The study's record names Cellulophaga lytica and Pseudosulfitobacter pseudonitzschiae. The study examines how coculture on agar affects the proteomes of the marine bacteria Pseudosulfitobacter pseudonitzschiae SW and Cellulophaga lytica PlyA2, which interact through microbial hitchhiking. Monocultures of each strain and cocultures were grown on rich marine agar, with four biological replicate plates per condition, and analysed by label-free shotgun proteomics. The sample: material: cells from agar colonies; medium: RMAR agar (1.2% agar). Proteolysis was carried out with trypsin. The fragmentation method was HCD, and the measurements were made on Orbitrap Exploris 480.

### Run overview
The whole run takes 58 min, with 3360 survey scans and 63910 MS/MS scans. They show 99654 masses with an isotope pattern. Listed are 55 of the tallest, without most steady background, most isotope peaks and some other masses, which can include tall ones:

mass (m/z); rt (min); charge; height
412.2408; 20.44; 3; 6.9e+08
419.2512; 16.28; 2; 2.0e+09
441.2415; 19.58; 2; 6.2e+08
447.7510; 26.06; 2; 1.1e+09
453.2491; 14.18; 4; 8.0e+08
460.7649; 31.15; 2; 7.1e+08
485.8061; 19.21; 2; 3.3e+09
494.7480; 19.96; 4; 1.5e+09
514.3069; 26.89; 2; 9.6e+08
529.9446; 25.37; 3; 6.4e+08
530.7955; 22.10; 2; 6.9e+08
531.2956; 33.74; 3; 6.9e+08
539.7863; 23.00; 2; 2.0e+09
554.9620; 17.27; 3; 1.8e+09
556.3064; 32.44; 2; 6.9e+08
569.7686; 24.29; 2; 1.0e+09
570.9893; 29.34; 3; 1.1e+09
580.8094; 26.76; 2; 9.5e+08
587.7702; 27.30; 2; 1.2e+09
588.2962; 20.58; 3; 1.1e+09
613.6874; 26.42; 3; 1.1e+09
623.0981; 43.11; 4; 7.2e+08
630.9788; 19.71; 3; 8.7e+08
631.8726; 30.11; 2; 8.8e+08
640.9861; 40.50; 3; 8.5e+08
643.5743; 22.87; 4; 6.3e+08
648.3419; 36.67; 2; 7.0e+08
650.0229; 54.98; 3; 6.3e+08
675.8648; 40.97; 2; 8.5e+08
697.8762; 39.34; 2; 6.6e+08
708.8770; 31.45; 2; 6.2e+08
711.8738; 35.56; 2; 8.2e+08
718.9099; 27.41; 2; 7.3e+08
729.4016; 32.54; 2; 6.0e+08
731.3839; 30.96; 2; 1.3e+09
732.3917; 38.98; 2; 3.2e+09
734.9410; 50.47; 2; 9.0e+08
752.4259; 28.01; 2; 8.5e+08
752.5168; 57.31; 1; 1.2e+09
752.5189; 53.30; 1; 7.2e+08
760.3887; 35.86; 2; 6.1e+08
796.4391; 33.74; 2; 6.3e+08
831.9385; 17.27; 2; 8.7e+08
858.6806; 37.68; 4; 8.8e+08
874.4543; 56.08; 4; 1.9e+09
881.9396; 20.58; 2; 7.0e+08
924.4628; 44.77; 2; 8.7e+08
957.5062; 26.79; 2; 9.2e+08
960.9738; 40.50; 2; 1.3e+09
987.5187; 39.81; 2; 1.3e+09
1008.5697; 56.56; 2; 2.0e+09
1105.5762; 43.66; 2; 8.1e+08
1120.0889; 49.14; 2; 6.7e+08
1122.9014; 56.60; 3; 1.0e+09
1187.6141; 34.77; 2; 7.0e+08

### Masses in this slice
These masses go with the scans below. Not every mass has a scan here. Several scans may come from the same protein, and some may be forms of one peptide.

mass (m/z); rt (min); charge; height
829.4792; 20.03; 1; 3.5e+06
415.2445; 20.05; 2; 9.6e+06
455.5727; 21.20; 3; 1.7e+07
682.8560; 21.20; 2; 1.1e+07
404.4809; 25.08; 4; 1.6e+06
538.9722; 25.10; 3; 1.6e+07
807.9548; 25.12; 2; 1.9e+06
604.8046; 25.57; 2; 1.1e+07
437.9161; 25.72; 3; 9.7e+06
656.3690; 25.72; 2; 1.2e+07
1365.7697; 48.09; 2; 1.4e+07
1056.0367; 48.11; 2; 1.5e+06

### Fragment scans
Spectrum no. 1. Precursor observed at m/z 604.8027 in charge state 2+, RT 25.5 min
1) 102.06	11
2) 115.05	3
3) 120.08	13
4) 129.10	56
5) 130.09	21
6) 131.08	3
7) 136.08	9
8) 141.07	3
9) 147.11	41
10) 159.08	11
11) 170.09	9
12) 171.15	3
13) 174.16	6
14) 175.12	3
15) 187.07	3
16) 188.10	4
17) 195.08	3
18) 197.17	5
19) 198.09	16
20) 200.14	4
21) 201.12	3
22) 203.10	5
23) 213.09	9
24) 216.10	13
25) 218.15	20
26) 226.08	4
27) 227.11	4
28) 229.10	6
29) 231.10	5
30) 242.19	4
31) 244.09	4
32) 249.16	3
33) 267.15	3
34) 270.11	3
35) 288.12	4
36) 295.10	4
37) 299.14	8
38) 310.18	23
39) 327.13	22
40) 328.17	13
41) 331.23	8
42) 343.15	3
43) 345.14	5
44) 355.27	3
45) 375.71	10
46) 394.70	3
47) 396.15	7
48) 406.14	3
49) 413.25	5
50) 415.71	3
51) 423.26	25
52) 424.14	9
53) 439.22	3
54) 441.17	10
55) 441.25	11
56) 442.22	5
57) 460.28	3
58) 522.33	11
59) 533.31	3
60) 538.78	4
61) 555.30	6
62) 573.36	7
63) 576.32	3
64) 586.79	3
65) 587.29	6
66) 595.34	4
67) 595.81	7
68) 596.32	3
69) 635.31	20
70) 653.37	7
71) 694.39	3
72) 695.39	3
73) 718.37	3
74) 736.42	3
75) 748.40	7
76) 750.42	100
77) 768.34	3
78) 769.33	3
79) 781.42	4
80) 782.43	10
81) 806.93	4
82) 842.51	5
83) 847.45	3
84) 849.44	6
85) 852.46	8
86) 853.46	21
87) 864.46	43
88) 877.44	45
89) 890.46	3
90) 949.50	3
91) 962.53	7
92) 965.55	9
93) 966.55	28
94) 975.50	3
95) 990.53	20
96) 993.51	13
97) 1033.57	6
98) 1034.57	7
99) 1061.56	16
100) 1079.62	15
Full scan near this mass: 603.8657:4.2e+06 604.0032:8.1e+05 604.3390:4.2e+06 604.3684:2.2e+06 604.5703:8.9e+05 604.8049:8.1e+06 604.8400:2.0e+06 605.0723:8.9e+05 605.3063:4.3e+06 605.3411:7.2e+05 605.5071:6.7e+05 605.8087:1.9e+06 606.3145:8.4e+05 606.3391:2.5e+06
Proposed peptide: GGTENPMVLYK 99%
Source protein: Oligopeptidase A (Celly_2107, F0REF3)
Peak labels: {"102.06": "imm(E)", "115.05": "b_2", "129.10": "y_1-H2O", "130.09": "y_1-NH3", "136.08": "imm(Y)", "147.11": "y_1", "188.10": "a_3", "198.09": "b_3-H2O", "216.10": "b_3", "270.11": "internal-GTE-H2O", "288.12": "internal-GTE", "310.18": "y_2", "327.13": "b_4-H2O", "328.17": "internal-PMV", "343.15": "internal-NPM", "345.14": "b_4", "375.71": "y_6 2+", "423.26": "y_3", "441.17": "b_5-H2O", "441.25": "internal-PMVL", "522.33": "y_4", "538.78": "y_9-H2O 2+", "653.37": "y_5", "750.42": "y_6", "847.45": "y_7-NH3", "864.46": "y_7", "975.50": "y_8-H2O", "993.51": "y_8"}
Likely interfering peptide: SRLYDLELAK, 2+, precursor 604.34. Ions: y_2 218.15, y_3 331.23, y_4 460.28, y_5 573.36, b_5 635.31, b_6 748.40, b_7 877.44, b_8 990.53, b_9 1061.56

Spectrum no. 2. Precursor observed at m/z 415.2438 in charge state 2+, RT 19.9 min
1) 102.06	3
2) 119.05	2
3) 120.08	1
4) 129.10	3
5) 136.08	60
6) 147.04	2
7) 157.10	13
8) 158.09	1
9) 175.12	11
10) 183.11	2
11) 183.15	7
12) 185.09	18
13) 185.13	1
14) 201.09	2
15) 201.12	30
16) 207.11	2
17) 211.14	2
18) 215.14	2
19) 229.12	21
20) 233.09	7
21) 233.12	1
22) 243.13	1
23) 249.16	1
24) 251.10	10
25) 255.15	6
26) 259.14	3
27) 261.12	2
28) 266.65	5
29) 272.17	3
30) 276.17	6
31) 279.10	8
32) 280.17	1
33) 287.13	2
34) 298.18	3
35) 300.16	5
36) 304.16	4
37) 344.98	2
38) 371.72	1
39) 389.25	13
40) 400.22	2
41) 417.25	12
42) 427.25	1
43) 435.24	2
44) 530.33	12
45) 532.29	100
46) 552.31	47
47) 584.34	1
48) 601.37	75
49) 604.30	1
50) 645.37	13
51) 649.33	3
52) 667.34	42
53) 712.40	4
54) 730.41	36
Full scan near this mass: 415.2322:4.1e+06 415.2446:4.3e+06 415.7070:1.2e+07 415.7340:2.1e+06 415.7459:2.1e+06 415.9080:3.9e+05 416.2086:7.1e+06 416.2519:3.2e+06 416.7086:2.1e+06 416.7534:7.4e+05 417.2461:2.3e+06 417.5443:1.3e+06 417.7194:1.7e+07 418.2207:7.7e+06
Proposed peptide: VEALLER 99%
Source protein: Oligopeptidase A (Celly_2107, F0REF3)
Peak labels: {"102.06": "imm(E)", "158.09": "y_1-NH3", "175.12": "y_1", "201.12": "a_2", "229.12": "b_2", "287.13": "y_2-NH3", "300.16": "b_3", "304.16": "y_2", "400.22": "y_3-NH3", "417.25": "y_3", "427.25": "internal-EALL", "530.33": "y_4", "584.34": "y_5-NH3", "601.37": "y_5", "712.40": "y_6-H2O", "730.41": "y_6"}
Likely interfering peptide: SPIPYPR, 2+, precursor 415.23. Ions: b_2 185.09, y_2 272.17, b_3 298.18, y_3 435.24, y_4 532.29, y_5 645.37

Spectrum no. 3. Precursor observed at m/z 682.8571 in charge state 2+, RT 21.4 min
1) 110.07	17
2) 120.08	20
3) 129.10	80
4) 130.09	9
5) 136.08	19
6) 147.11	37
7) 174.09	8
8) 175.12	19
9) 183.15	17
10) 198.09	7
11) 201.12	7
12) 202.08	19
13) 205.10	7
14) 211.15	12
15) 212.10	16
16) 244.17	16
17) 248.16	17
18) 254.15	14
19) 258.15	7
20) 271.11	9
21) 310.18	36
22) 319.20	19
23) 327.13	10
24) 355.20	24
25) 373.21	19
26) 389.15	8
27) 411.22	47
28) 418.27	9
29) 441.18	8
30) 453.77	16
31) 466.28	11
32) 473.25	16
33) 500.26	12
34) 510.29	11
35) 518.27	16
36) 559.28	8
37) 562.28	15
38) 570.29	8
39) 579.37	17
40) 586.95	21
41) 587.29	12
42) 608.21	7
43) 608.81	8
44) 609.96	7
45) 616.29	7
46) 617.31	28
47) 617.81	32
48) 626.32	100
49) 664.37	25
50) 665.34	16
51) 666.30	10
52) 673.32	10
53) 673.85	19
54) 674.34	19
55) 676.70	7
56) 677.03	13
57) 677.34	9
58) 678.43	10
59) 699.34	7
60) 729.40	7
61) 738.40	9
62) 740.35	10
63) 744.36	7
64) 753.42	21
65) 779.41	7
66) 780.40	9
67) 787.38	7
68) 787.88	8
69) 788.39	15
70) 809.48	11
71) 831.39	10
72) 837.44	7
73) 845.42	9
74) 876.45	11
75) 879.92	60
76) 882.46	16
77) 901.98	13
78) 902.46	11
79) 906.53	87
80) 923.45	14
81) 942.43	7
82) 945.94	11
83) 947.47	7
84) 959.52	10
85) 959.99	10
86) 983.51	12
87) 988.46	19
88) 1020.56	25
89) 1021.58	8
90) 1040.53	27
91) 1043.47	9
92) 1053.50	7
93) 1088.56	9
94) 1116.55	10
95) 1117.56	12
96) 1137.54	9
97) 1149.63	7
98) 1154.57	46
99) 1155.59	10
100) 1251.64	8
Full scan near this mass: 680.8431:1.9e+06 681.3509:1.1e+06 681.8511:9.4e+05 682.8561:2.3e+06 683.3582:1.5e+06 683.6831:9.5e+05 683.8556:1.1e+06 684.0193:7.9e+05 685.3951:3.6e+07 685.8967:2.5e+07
Against scan 1, this peptide measures about 156.11 Da heavier. Shifted by that mass: scan 1's y_2 to 466.28 (y_3 here), y_3 to 579.37 (y_4 here), y_4 to 678.43 (y_5 here), y_5 to 809.48 (y_6 here), y_6 to 906.53 (y_7 here).
Proposed peptide: GGTENPMVLYKR 99%
Source protein: Oligopeptidase A (Celly_2107, F0REF3)
Peak labels: {"136.08": "imm(Y)", "175.12": "y_1", "198.09": "b_3-H2O", "327.13": "b_4-H2O", "441.18": "b_5-H2O", "453.77": "y_7 2+", "466.28": "y_3", "579.37": "y_4", "587.29": "b_11-NH3 2+", "673.85": "precursor-H2O 2+", "674.34": "precursor-NH3 2+", "678.43": "y_5", "809.48": "y_6", "906.53": "y_7", "1149.63": "y_9"}

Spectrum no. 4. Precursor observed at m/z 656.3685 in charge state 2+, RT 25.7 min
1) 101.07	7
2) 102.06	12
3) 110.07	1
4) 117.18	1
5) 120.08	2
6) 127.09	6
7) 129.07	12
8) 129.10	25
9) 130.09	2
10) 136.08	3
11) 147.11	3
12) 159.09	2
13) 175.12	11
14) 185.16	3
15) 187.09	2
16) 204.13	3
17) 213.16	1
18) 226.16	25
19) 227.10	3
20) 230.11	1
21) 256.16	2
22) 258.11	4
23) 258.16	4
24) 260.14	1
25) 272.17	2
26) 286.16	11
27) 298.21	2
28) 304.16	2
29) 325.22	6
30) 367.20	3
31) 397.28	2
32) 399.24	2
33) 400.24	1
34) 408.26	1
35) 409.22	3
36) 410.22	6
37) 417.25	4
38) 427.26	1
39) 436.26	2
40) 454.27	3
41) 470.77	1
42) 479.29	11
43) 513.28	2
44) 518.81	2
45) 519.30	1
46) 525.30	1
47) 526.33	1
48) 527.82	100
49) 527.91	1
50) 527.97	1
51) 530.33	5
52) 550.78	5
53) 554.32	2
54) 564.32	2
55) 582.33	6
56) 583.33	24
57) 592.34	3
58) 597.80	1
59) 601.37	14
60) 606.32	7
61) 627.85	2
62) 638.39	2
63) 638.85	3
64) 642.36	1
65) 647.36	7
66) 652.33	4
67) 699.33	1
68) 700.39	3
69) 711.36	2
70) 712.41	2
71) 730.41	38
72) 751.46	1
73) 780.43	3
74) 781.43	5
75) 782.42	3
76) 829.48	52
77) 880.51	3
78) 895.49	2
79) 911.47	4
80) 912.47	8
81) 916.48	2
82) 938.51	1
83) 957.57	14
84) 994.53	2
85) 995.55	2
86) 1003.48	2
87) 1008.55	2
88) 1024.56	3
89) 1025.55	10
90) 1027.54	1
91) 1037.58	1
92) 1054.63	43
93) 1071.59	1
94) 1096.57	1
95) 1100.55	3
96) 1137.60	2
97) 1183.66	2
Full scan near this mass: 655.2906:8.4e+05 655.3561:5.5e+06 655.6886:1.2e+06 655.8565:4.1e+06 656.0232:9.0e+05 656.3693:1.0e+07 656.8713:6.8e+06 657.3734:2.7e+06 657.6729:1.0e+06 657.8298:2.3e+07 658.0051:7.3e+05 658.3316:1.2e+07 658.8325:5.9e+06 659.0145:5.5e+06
Against scan 2, the neutral mass is about 482.25 Da heavier. Shared peaks include that scan's y_1, y_2, y_3, y_4, y_5 and y_6.
Proposed peptide: GAEPKVEALLER 99%
Source protein: Oligopeptidase A (Celly_2107, F0REF3)
Peak labels: {"101.07": "a_2", "102.06": "imm(E)", "129.07": "b_2", "175.12": "y_1", "226.16": "internal-PK", "227.10": "internal-EP", "230.11": "a_3", "258.11": "b_3", "298.21": "internal-ALL", "304.16": "y_2", "325.22": "internal-PKV", "399.24": "y_3-H2O", "417.25": "y_3", "454.27": "internal-EPKV", "470.77": "y_8-NH3 2+", "479.29": "y_8 2+", "518.81": "y_9-H2O 2+", "519.30": "y_9-NH3 2+", "527.82": "y_9 2+", "530.33": "y_4", "564.32": "b_6-H2O", "582.33": "b_6", "583.33": "y_10-H2O 2+", "592.34": "y_10 2+", "601.37": "y_5", "638.39": "internal-PKVEAL", "647.36": "precursor-H2O 2+", "712.41": "y_6-H2O", "730.41": "y_6", "829.48": "y_7", "895.49": "b_9", "957.57": "y_8", "1054.63": "y_9", "1137.60": "b_11", "1183.66": "y_10"}

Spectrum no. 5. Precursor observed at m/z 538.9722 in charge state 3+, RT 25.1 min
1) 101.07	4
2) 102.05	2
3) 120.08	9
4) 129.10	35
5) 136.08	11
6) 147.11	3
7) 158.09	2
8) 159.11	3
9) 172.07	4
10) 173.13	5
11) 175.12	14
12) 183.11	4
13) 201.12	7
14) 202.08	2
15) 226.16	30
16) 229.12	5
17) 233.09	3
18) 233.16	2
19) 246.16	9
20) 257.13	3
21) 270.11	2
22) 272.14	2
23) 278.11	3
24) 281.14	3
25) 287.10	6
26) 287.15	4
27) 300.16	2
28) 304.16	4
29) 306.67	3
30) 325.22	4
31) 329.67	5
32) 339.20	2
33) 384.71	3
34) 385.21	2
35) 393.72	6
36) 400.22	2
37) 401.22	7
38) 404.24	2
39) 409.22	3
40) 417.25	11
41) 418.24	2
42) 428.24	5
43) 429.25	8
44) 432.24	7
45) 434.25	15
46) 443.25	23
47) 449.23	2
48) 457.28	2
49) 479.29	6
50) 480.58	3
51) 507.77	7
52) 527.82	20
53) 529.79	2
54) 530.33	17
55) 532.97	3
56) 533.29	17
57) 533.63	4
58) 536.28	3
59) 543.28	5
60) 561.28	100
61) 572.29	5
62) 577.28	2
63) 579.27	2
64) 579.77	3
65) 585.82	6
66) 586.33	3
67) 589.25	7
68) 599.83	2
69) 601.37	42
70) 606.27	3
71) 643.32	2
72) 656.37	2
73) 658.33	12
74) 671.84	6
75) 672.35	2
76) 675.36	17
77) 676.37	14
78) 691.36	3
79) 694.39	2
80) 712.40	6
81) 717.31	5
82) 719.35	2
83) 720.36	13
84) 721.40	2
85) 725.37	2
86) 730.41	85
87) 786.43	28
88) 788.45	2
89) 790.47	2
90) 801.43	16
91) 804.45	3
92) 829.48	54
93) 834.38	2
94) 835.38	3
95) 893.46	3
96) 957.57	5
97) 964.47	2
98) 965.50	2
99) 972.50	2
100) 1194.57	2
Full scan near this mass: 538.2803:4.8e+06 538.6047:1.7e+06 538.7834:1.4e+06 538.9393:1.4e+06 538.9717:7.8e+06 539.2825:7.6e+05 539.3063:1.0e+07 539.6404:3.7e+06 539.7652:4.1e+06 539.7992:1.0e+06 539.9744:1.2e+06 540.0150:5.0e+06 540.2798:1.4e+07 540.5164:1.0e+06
Relative to scan 4, this peptide measures about 303.17 Da heavier. The peaks in common include scan 4's y_3, y_4, y_5, y_6, y_7, y_8, y_8 2+ and y_9 2+. Moved by the same mass: scan 4's b_2 to 432.24 (b_4 here), b_3 to 561.28 (b_5 here).
Proposed peptide: FRGAEPKVEALLER 99%
Source protein: Oligopeptidase A (Celly_2107, F0REF3)
Peak labels: {"102.05": "imm(E)", "120.08": "imm(F)", "158.09": "y_1-NH3", "175.12": "y_1", "201.12": "internal-VE-CO", "226.16": "internal-PK", "229.12": "internal-VE", "272.14": "b_5-H2O 2+", "281.14": "b_5 2+", "287.15": "b_2-NH3", "300.16": "internal-VEA", "304.16": "y_2", "325.22": "internal-PKV", "329.67": "b_6 2+", "384.71": "b_7-H2O 2+", "393.72": "b_7 2+", "400.22": "y_3-NH3", "404.24": "a_4", "417.25": "y_3", "432.24": "b_4", "434.25": "b_8-H2O 2+", "443.25": "b_8 2+", "479.29": "y_8 2+", "507.77": "b_9 2+", "527.82": "y_9 2+", "530.33": "y_4", "532.97": "precursor-H2O 3+", "533.29": "a_5", "561.28": "b_5", "599.83": "b_11 2+", "601.37": "y_5", "656.37": "b_12 2+", "658.33": "b_6", "712.40": "y_6-H2O", "730.41": "y_6", "786.43": "b_7", "829.48": "y_7", "957.57": "y_8"}

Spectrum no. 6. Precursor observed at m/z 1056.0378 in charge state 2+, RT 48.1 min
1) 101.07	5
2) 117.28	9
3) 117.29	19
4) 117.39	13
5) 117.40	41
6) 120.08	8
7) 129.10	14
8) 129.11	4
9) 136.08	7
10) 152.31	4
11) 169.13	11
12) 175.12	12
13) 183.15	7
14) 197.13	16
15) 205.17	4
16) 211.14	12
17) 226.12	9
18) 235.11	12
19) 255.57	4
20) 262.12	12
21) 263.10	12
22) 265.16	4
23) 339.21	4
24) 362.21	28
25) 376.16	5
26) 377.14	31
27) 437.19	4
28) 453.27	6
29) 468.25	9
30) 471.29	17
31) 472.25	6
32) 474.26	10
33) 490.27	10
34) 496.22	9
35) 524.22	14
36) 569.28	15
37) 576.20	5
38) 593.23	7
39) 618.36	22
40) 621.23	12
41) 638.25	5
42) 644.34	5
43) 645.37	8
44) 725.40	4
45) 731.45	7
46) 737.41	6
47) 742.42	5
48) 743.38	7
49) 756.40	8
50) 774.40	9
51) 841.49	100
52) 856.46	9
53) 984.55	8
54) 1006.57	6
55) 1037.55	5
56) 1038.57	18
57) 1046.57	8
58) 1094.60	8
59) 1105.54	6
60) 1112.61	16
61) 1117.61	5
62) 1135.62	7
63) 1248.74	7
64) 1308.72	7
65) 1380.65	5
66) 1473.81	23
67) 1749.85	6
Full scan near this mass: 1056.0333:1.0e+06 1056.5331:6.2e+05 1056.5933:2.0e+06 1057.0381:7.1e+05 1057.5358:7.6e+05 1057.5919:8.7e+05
Proposed peptide: no reliable match

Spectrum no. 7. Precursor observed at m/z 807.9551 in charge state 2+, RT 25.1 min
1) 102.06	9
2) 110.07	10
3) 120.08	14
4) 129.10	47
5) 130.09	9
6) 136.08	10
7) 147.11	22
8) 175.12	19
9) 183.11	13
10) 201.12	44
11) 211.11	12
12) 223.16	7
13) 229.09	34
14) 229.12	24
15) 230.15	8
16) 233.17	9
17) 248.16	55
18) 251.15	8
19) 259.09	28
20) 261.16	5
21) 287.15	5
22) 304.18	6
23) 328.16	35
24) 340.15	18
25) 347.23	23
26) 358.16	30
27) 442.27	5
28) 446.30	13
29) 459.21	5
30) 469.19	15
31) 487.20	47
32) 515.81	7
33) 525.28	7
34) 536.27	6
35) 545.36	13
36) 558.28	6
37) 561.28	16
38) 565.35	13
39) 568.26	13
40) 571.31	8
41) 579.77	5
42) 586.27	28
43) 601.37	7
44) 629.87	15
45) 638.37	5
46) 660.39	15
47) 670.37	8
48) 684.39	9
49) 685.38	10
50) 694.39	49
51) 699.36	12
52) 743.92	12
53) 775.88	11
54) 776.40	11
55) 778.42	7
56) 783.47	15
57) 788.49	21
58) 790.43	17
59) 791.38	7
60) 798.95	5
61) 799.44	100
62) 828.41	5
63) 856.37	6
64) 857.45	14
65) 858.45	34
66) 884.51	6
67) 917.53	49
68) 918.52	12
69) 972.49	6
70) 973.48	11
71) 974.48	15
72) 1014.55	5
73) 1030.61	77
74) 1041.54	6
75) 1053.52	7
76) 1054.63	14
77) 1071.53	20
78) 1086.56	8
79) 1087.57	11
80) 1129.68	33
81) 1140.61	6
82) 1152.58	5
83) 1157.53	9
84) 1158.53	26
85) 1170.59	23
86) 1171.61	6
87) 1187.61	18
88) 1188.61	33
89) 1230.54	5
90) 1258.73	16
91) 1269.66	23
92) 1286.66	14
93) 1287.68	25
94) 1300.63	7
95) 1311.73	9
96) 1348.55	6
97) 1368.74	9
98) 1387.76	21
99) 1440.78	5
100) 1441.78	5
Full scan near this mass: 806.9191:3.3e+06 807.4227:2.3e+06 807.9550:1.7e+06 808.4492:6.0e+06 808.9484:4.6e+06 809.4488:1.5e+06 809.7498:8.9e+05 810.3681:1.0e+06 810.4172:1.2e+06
The same neutral mass as scan 5, at another charge and at about the same time. The peaks in common include scan 5's b_5, y_1 and y_5.
Proposed peptide: FRGAEPKVEALLER 90%
Source protein: Oligopeptidase A (Celly_2107, F0REF3)
Peak labels: {"102.06": "imm(E)", "120.08": "imm(F)", "175.12": "y_1", "287.15": "b_2-NH3", "304.18": "b_2", "561.28": "b_5", "601.37": "y_5", "798.95": "precursor-H2O 2+", "799.44": "precursor-NH3 2+", "1014.55": "b_9", "1054.63": "y_9", "1440.78": "b_13", "1441.78": "b_13 isotope"}

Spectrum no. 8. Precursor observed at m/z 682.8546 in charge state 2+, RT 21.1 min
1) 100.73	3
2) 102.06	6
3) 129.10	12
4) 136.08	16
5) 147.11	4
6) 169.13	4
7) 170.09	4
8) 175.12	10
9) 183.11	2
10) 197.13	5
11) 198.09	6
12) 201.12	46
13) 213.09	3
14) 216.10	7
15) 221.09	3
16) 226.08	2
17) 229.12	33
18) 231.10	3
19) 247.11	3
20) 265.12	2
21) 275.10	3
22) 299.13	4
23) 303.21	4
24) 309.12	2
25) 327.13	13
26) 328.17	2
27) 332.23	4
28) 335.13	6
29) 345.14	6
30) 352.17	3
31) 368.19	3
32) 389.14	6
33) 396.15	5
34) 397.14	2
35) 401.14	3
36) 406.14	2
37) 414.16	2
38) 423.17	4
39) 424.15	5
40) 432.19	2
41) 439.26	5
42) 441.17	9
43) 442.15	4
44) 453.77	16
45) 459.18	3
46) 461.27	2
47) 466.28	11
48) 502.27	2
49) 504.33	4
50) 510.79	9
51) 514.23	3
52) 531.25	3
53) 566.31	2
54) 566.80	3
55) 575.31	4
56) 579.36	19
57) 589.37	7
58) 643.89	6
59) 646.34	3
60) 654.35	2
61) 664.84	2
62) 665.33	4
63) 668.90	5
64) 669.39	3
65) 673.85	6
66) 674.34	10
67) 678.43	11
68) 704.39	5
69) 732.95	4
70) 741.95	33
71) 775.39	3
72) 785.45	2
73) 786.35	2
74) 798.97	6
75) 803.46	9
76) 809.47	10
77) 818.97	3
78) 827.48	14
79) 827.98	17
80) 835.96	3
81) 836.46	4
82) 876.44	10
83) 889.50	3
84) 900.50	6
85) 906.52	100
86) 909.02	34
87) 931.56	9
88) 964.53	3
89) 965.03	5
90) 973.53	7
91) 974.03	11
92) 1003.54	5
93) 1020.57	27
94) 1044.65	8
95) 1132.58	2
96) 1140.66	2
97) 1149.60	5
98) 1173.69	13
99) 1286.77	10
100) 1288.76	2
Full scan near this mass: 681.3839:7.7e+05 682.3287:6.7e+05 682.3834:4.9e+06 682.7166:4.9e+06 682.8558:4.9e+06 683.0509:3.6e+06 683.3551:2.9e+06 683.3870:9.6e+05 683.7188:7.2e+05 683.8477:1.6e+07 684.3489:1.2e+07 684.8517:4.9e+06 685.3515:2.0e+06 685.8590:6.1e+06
Same precursor as scan 3 and at about the same time. Recurring here: that scan's y_1, y_3, y_4, y_5, y_6, y_7, y_7 2+ and y_9.
Proposed peptide: GGTENPMVLYKR 99%
Source protein: Oligopeptidase A (Celly_2107, F0REF3)
Peak labels: {"102.06": "imm(E)", "136.08": "imm(Y)", "175.12": "y_1", "198.09": "b_3-H2O", "213.09": "internal-TE-H2O", "216.10": "b_3", "231.10": "internal-TE", "303.21": "y_2", "327.13": "b_4-H2O", "328.17": "internal-PMV", "345.14": "b_4", "441.17": "b_5-H2O", "442.15": "b_5-NH3", "453.77": "y_7 2+", "459.18": "b_5", "466.28": "y_3", "502.27": "y_8-NH3 2+", "510.79": "y_8 2+", "566.31": "y_9-H2O 2+", "566.80": "y_9-H2O 2+ isotope", "575.31": "y_9 2+", "579.36": "y_4", "654.35": "y_11 2+", "673.85": "precursor-H2O 2+", "674.34": "precursor-NH3 2+", "678.43": "y_5", "786.35": "b_8", "809.47": "y_6", "889.50": "y_7-NH3", "906.52": "y_7", "1003.54": "y_8-NH3", "1020.57": "y_8", "1132.58": "y_9-NH3", "1149.60": "y_9"}

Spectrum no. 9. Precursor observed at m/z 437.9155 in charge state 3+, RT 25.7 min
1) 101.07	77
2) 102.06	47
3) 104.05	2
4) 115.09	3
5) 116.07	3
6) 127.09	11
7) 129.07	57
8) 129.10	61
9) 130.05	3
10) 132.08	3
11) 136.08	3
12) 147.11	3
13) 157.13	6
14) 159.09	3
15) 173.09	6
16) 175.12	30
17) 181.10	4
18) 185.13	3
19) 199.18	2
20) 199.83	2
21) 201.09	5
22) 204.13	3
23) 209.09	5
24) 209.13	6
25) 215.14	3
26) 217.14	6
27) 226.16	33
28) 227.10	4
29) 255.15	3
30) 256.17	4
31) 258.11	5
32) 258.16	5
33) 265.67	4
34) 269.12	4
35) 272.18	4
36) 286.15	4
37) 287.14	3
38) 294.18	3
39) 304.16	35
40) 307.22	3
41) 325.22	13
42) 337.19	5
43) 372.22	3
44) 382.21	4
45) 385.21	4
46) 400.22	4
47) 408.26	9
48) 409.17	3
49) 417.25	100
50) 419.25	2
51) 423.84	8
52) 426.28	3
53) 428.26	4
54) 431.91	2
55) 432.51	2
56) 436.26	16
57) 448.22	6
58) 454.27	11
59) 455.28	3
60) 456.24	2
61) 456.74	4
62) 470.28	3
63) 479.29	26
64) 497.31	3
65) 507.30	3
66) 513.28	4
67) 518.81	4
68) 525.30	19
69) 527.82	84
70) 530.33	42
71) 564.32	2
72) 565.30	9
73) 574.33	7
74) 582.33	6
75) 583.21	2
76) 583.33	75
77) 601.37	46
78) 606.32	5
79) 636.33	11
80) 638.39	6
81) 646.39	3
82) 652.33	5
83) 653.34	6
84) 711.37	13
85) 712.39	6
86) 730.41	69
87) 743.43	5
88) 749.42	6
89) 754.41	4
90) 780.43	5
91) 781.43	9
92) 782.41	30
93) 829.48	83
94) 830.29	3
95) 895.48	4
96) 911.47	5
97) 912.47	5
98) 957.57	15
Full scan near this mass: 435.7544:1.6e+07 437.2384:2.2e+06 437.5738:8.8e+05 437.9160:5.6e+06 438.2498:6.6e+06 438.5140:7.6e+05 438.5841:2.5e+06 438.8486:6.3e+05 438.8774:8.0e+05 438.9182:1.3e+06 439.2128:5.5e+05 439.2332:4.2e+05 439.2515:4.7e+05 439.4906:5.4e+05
Same neutral mass as scan 4, at another charge and at about the same time. Recurring here: that scan's y_3, y_4, y_5, y_6, y_7, y_8, y_8 2+ and y_9 2+.
Proposed peptide: GAEPKVEALLER 99%
Source protein: Oligopeptidase A (Celly_2107, F0REF3)
Peak labels: {"101.07": "a_2", "102.06": "imm(E)", "129.07": "b_2", "157.13": "internal-AL-CO", "173.09": "internal-AE-CO", "175.12": "y_1", "185.13": "internal-AL", "201.09": "internal-AE", "209.09": "internal-EP-H2O", "209.13": "y_3 2+", "226.16": "internal-PK", "227.10": "internal-EP", "258.11": "b_3", "265.67": "y_4 2+", "286.15": "y_2-H2O", "304.16": "y_2", "325.22": "internal-PKV", "400.22": "y_3-NH3", "417.25": "y_3", "431.91": "precursor-H2O 3+", "454.27": "internal-EPKV", "470.28": "y_8-H2O 2+", "479.29": "y_8 2+", "518.81": "y_9-H2O 2+", "525.30": "internal-PKVEA", "527.82": "y_9 2+", "530.33": "y_4", "564.32": "b_6-H2O", "565.30": "b_6-NH3", "582.33": "b_6", "583.33": "y_10-H2O 2+", "601.37": "y_5", "638.39": "internal-PKVEAL", "711.37": "b_7", "730.41": "y_6", "754.41": "a_8", "782.41": "b_8", "829.48": "y_7", "957.57": "y_8"}

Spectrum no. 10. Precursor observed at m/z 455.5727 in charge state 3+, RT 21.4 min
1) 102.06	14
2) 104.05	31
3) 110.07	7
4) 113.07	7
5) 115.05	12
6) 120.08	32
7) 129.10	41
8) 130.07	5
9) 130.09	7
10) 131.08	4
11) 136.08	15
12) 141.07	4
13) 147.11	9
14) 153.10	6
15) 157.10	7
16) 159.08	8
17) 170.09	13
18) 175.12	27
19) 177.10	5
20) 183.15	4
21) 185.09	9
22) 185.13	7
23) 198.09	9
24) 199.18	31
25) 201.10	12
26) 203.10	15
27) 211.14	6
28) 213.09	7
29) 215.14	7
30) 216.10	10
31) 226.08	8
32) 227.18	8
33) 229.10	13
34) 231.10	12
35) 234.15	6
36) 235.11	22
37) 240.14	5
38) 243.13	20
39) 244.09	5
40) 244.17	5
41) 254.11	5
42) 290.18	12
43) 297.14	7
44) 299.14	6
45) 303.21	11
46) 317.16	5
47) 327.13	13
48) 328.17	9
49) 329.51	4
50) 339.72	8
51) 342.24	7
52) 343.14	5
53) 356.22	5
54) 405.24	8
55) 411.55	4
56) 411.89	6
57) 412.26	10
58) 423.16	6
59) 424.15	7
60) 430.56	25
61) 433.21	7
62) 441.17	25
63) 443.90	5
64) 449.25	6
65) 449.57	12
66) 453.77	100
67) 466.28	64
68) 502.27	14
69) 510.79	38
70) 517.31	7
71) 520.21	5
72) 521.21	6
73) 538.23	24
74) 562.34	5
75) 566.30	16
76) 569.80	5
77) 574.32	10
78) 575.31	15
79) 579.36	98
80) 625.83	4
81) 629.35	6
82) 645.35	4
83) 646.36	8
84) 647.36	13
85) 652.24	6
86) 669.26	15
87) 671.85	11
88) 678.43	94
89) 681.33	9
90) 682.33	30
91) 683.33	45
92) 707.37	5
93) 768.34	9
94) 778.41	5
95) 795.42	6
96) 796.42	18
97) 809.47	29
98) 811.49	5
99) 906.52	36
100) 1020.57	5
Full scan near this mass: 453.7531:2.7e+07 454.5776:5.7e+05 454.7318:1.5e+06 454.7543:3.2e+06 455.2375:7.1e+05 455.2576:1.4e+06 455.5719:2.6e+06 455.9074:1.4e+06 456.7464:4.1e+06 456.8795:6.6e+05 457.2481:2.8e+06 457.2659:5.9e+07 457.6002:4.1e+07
The same neutral mass as scan 8, at another charge and at about the same time. Shared peaks include that scan's y_4, y_5, y_6, y_7, y_7 2+, y_8, y_8 2+ and y_9 2+.
Proposed peptide: GGTENPMVLYKR 99%
Source protein: Oligopeptidase A (Celly_2107, F0REF3)
Peak labels: {"102.06": "imm(E)", "104.05": "imm(M)", "115.05": "b_2", "131.08": "internal-GT-CO", "136.08": "imm(Y)", "141.07": "internal-GT-H2O", "159.08": "internal-GT", "175.12": "y_1", "198.09": "b_3-H2O", "201.10": "internal-PM-CO", "203.10": "internal-TE-CO", "213.09": "internal-TE-H2O", "216.10": "b_3", "226.08": "internal-EN-H2O", "229.10": "internal-PM", "231.10": "internal-TE", "244.09": "internal-EN", "290.18": "y_4 2+", "303.21": "y_2", "327.13": "b_4-H2O", "328.17": "internal-PMV", "339.72": "y_5 2+", "343.14": "internal-NPM", "405.24": "y_6 2+", "441.17": "b_5-H2O", "449.25": "y_3-NH3", "449.57": "precursor-H2O 3+", "453.77": "y_7 2+", "466.28": "y_3", "502.27": "y_8-NH3 2+", "510.79": "y_8 2+", "538.23": "b_6-H2O", "562.34": "y_4-NH3", "566.30": "y_9-H2O 2+", "575.31": "y_9 2+", "579.36": "y_4", "625.83": "y_10 2+", "669.26": "b_7-H2O", "678.43": "y_5", "768.34": "b_8-H2O", "809.47": "y_6", "906.52": "y_7", "1020.57": "y_8"}

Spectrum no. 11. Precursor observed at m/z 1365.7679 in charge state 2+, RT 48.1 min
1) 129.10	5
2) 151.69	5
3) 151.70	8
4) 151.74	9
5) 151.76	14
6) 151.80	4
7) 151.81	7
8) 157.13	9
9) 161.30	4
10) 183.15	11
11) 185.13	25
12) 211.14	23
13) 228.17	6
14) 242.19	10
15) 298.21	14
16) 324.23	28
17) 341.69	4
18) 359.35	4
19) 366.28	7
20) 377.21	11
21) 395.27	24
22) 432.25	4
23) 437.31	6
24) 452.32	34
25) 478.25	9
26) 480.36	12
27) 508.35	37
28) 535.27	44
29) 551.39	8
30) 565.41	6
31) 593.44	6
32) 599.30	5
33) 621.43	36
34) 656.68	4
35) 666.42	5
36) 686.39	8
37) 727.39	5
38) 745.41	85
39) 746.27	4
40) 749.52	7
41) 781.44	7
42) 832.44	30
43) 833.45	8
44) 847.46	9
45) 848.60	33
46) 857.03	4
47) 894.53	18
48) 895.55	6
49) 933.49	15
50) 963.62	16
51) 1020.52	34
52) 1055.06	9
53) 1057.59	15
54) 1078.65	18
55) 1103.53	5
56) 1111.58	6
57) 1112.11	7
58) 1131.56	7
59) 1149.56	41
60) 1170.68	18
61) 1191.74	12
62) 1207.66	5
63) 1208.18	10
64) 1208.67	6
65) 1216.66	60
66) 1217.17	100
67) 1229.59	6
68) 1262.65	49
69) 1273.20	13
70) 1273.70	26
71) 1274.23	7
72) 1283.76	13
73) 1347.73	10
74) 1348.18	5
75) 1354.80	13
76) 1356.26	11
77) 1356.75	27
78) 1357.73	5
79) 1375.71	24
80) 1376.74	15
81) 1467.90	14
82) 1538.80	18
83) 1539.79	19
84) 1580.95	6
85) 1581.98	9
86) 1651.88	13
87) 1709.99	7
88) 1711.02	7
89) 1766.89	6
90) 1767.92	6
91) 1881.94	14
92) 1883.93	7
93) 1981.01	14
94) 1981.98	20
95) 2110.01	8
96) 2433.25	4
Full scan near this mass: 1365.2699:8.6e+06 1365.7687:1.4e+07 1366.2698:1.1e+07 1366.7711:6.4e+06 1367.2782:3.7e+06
Proposed peptide: no reliable match

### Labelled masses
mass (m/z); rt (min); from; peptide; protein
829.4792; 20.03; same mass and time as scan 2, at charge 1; VEALLER; Oligopeptidase A (F0REF3)
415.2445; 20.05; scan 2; VEALLER; Oligopeptidase A (F0REF3)
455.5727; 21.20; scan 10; GGTENPMVLYKR; Oligopeptidase A (F0REF3)
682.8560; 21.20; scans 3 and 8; GGTENPMVLYKR; Oligopeptidase A (F0REF3)
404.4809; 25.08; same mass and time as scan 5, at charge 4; FRGAEPKVEALLER; Oligopeptidase A (F0REF3)
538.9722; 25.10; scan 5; FRGAEPKVEALLER; Oligopeptidase A (F0REF3)
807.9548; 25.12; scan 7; FRGAEPKVEALLER; Oligopeptidase A (F0REF3)
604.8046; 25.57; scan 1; GGTENPMVLYK; Oligopeptidase A (F0REF3)
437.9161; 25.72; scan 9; GAEPKVEALLER; Oligopeptidase A (F0REF3)
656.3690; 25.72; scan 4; GAEPKVEALLER; Oligopeptidase A (F0REF3)
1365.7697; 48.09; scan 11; not assigned; -
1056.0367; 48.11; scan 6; not assigned; -

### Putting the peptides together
- Scans 1, 2, 3, 4, 5, 7, 8, 9 and 10: 5 peptides of Oligopeptidase A (Celly_2107, F0REF3). These scans cover residues 642-667 of its 671 residues.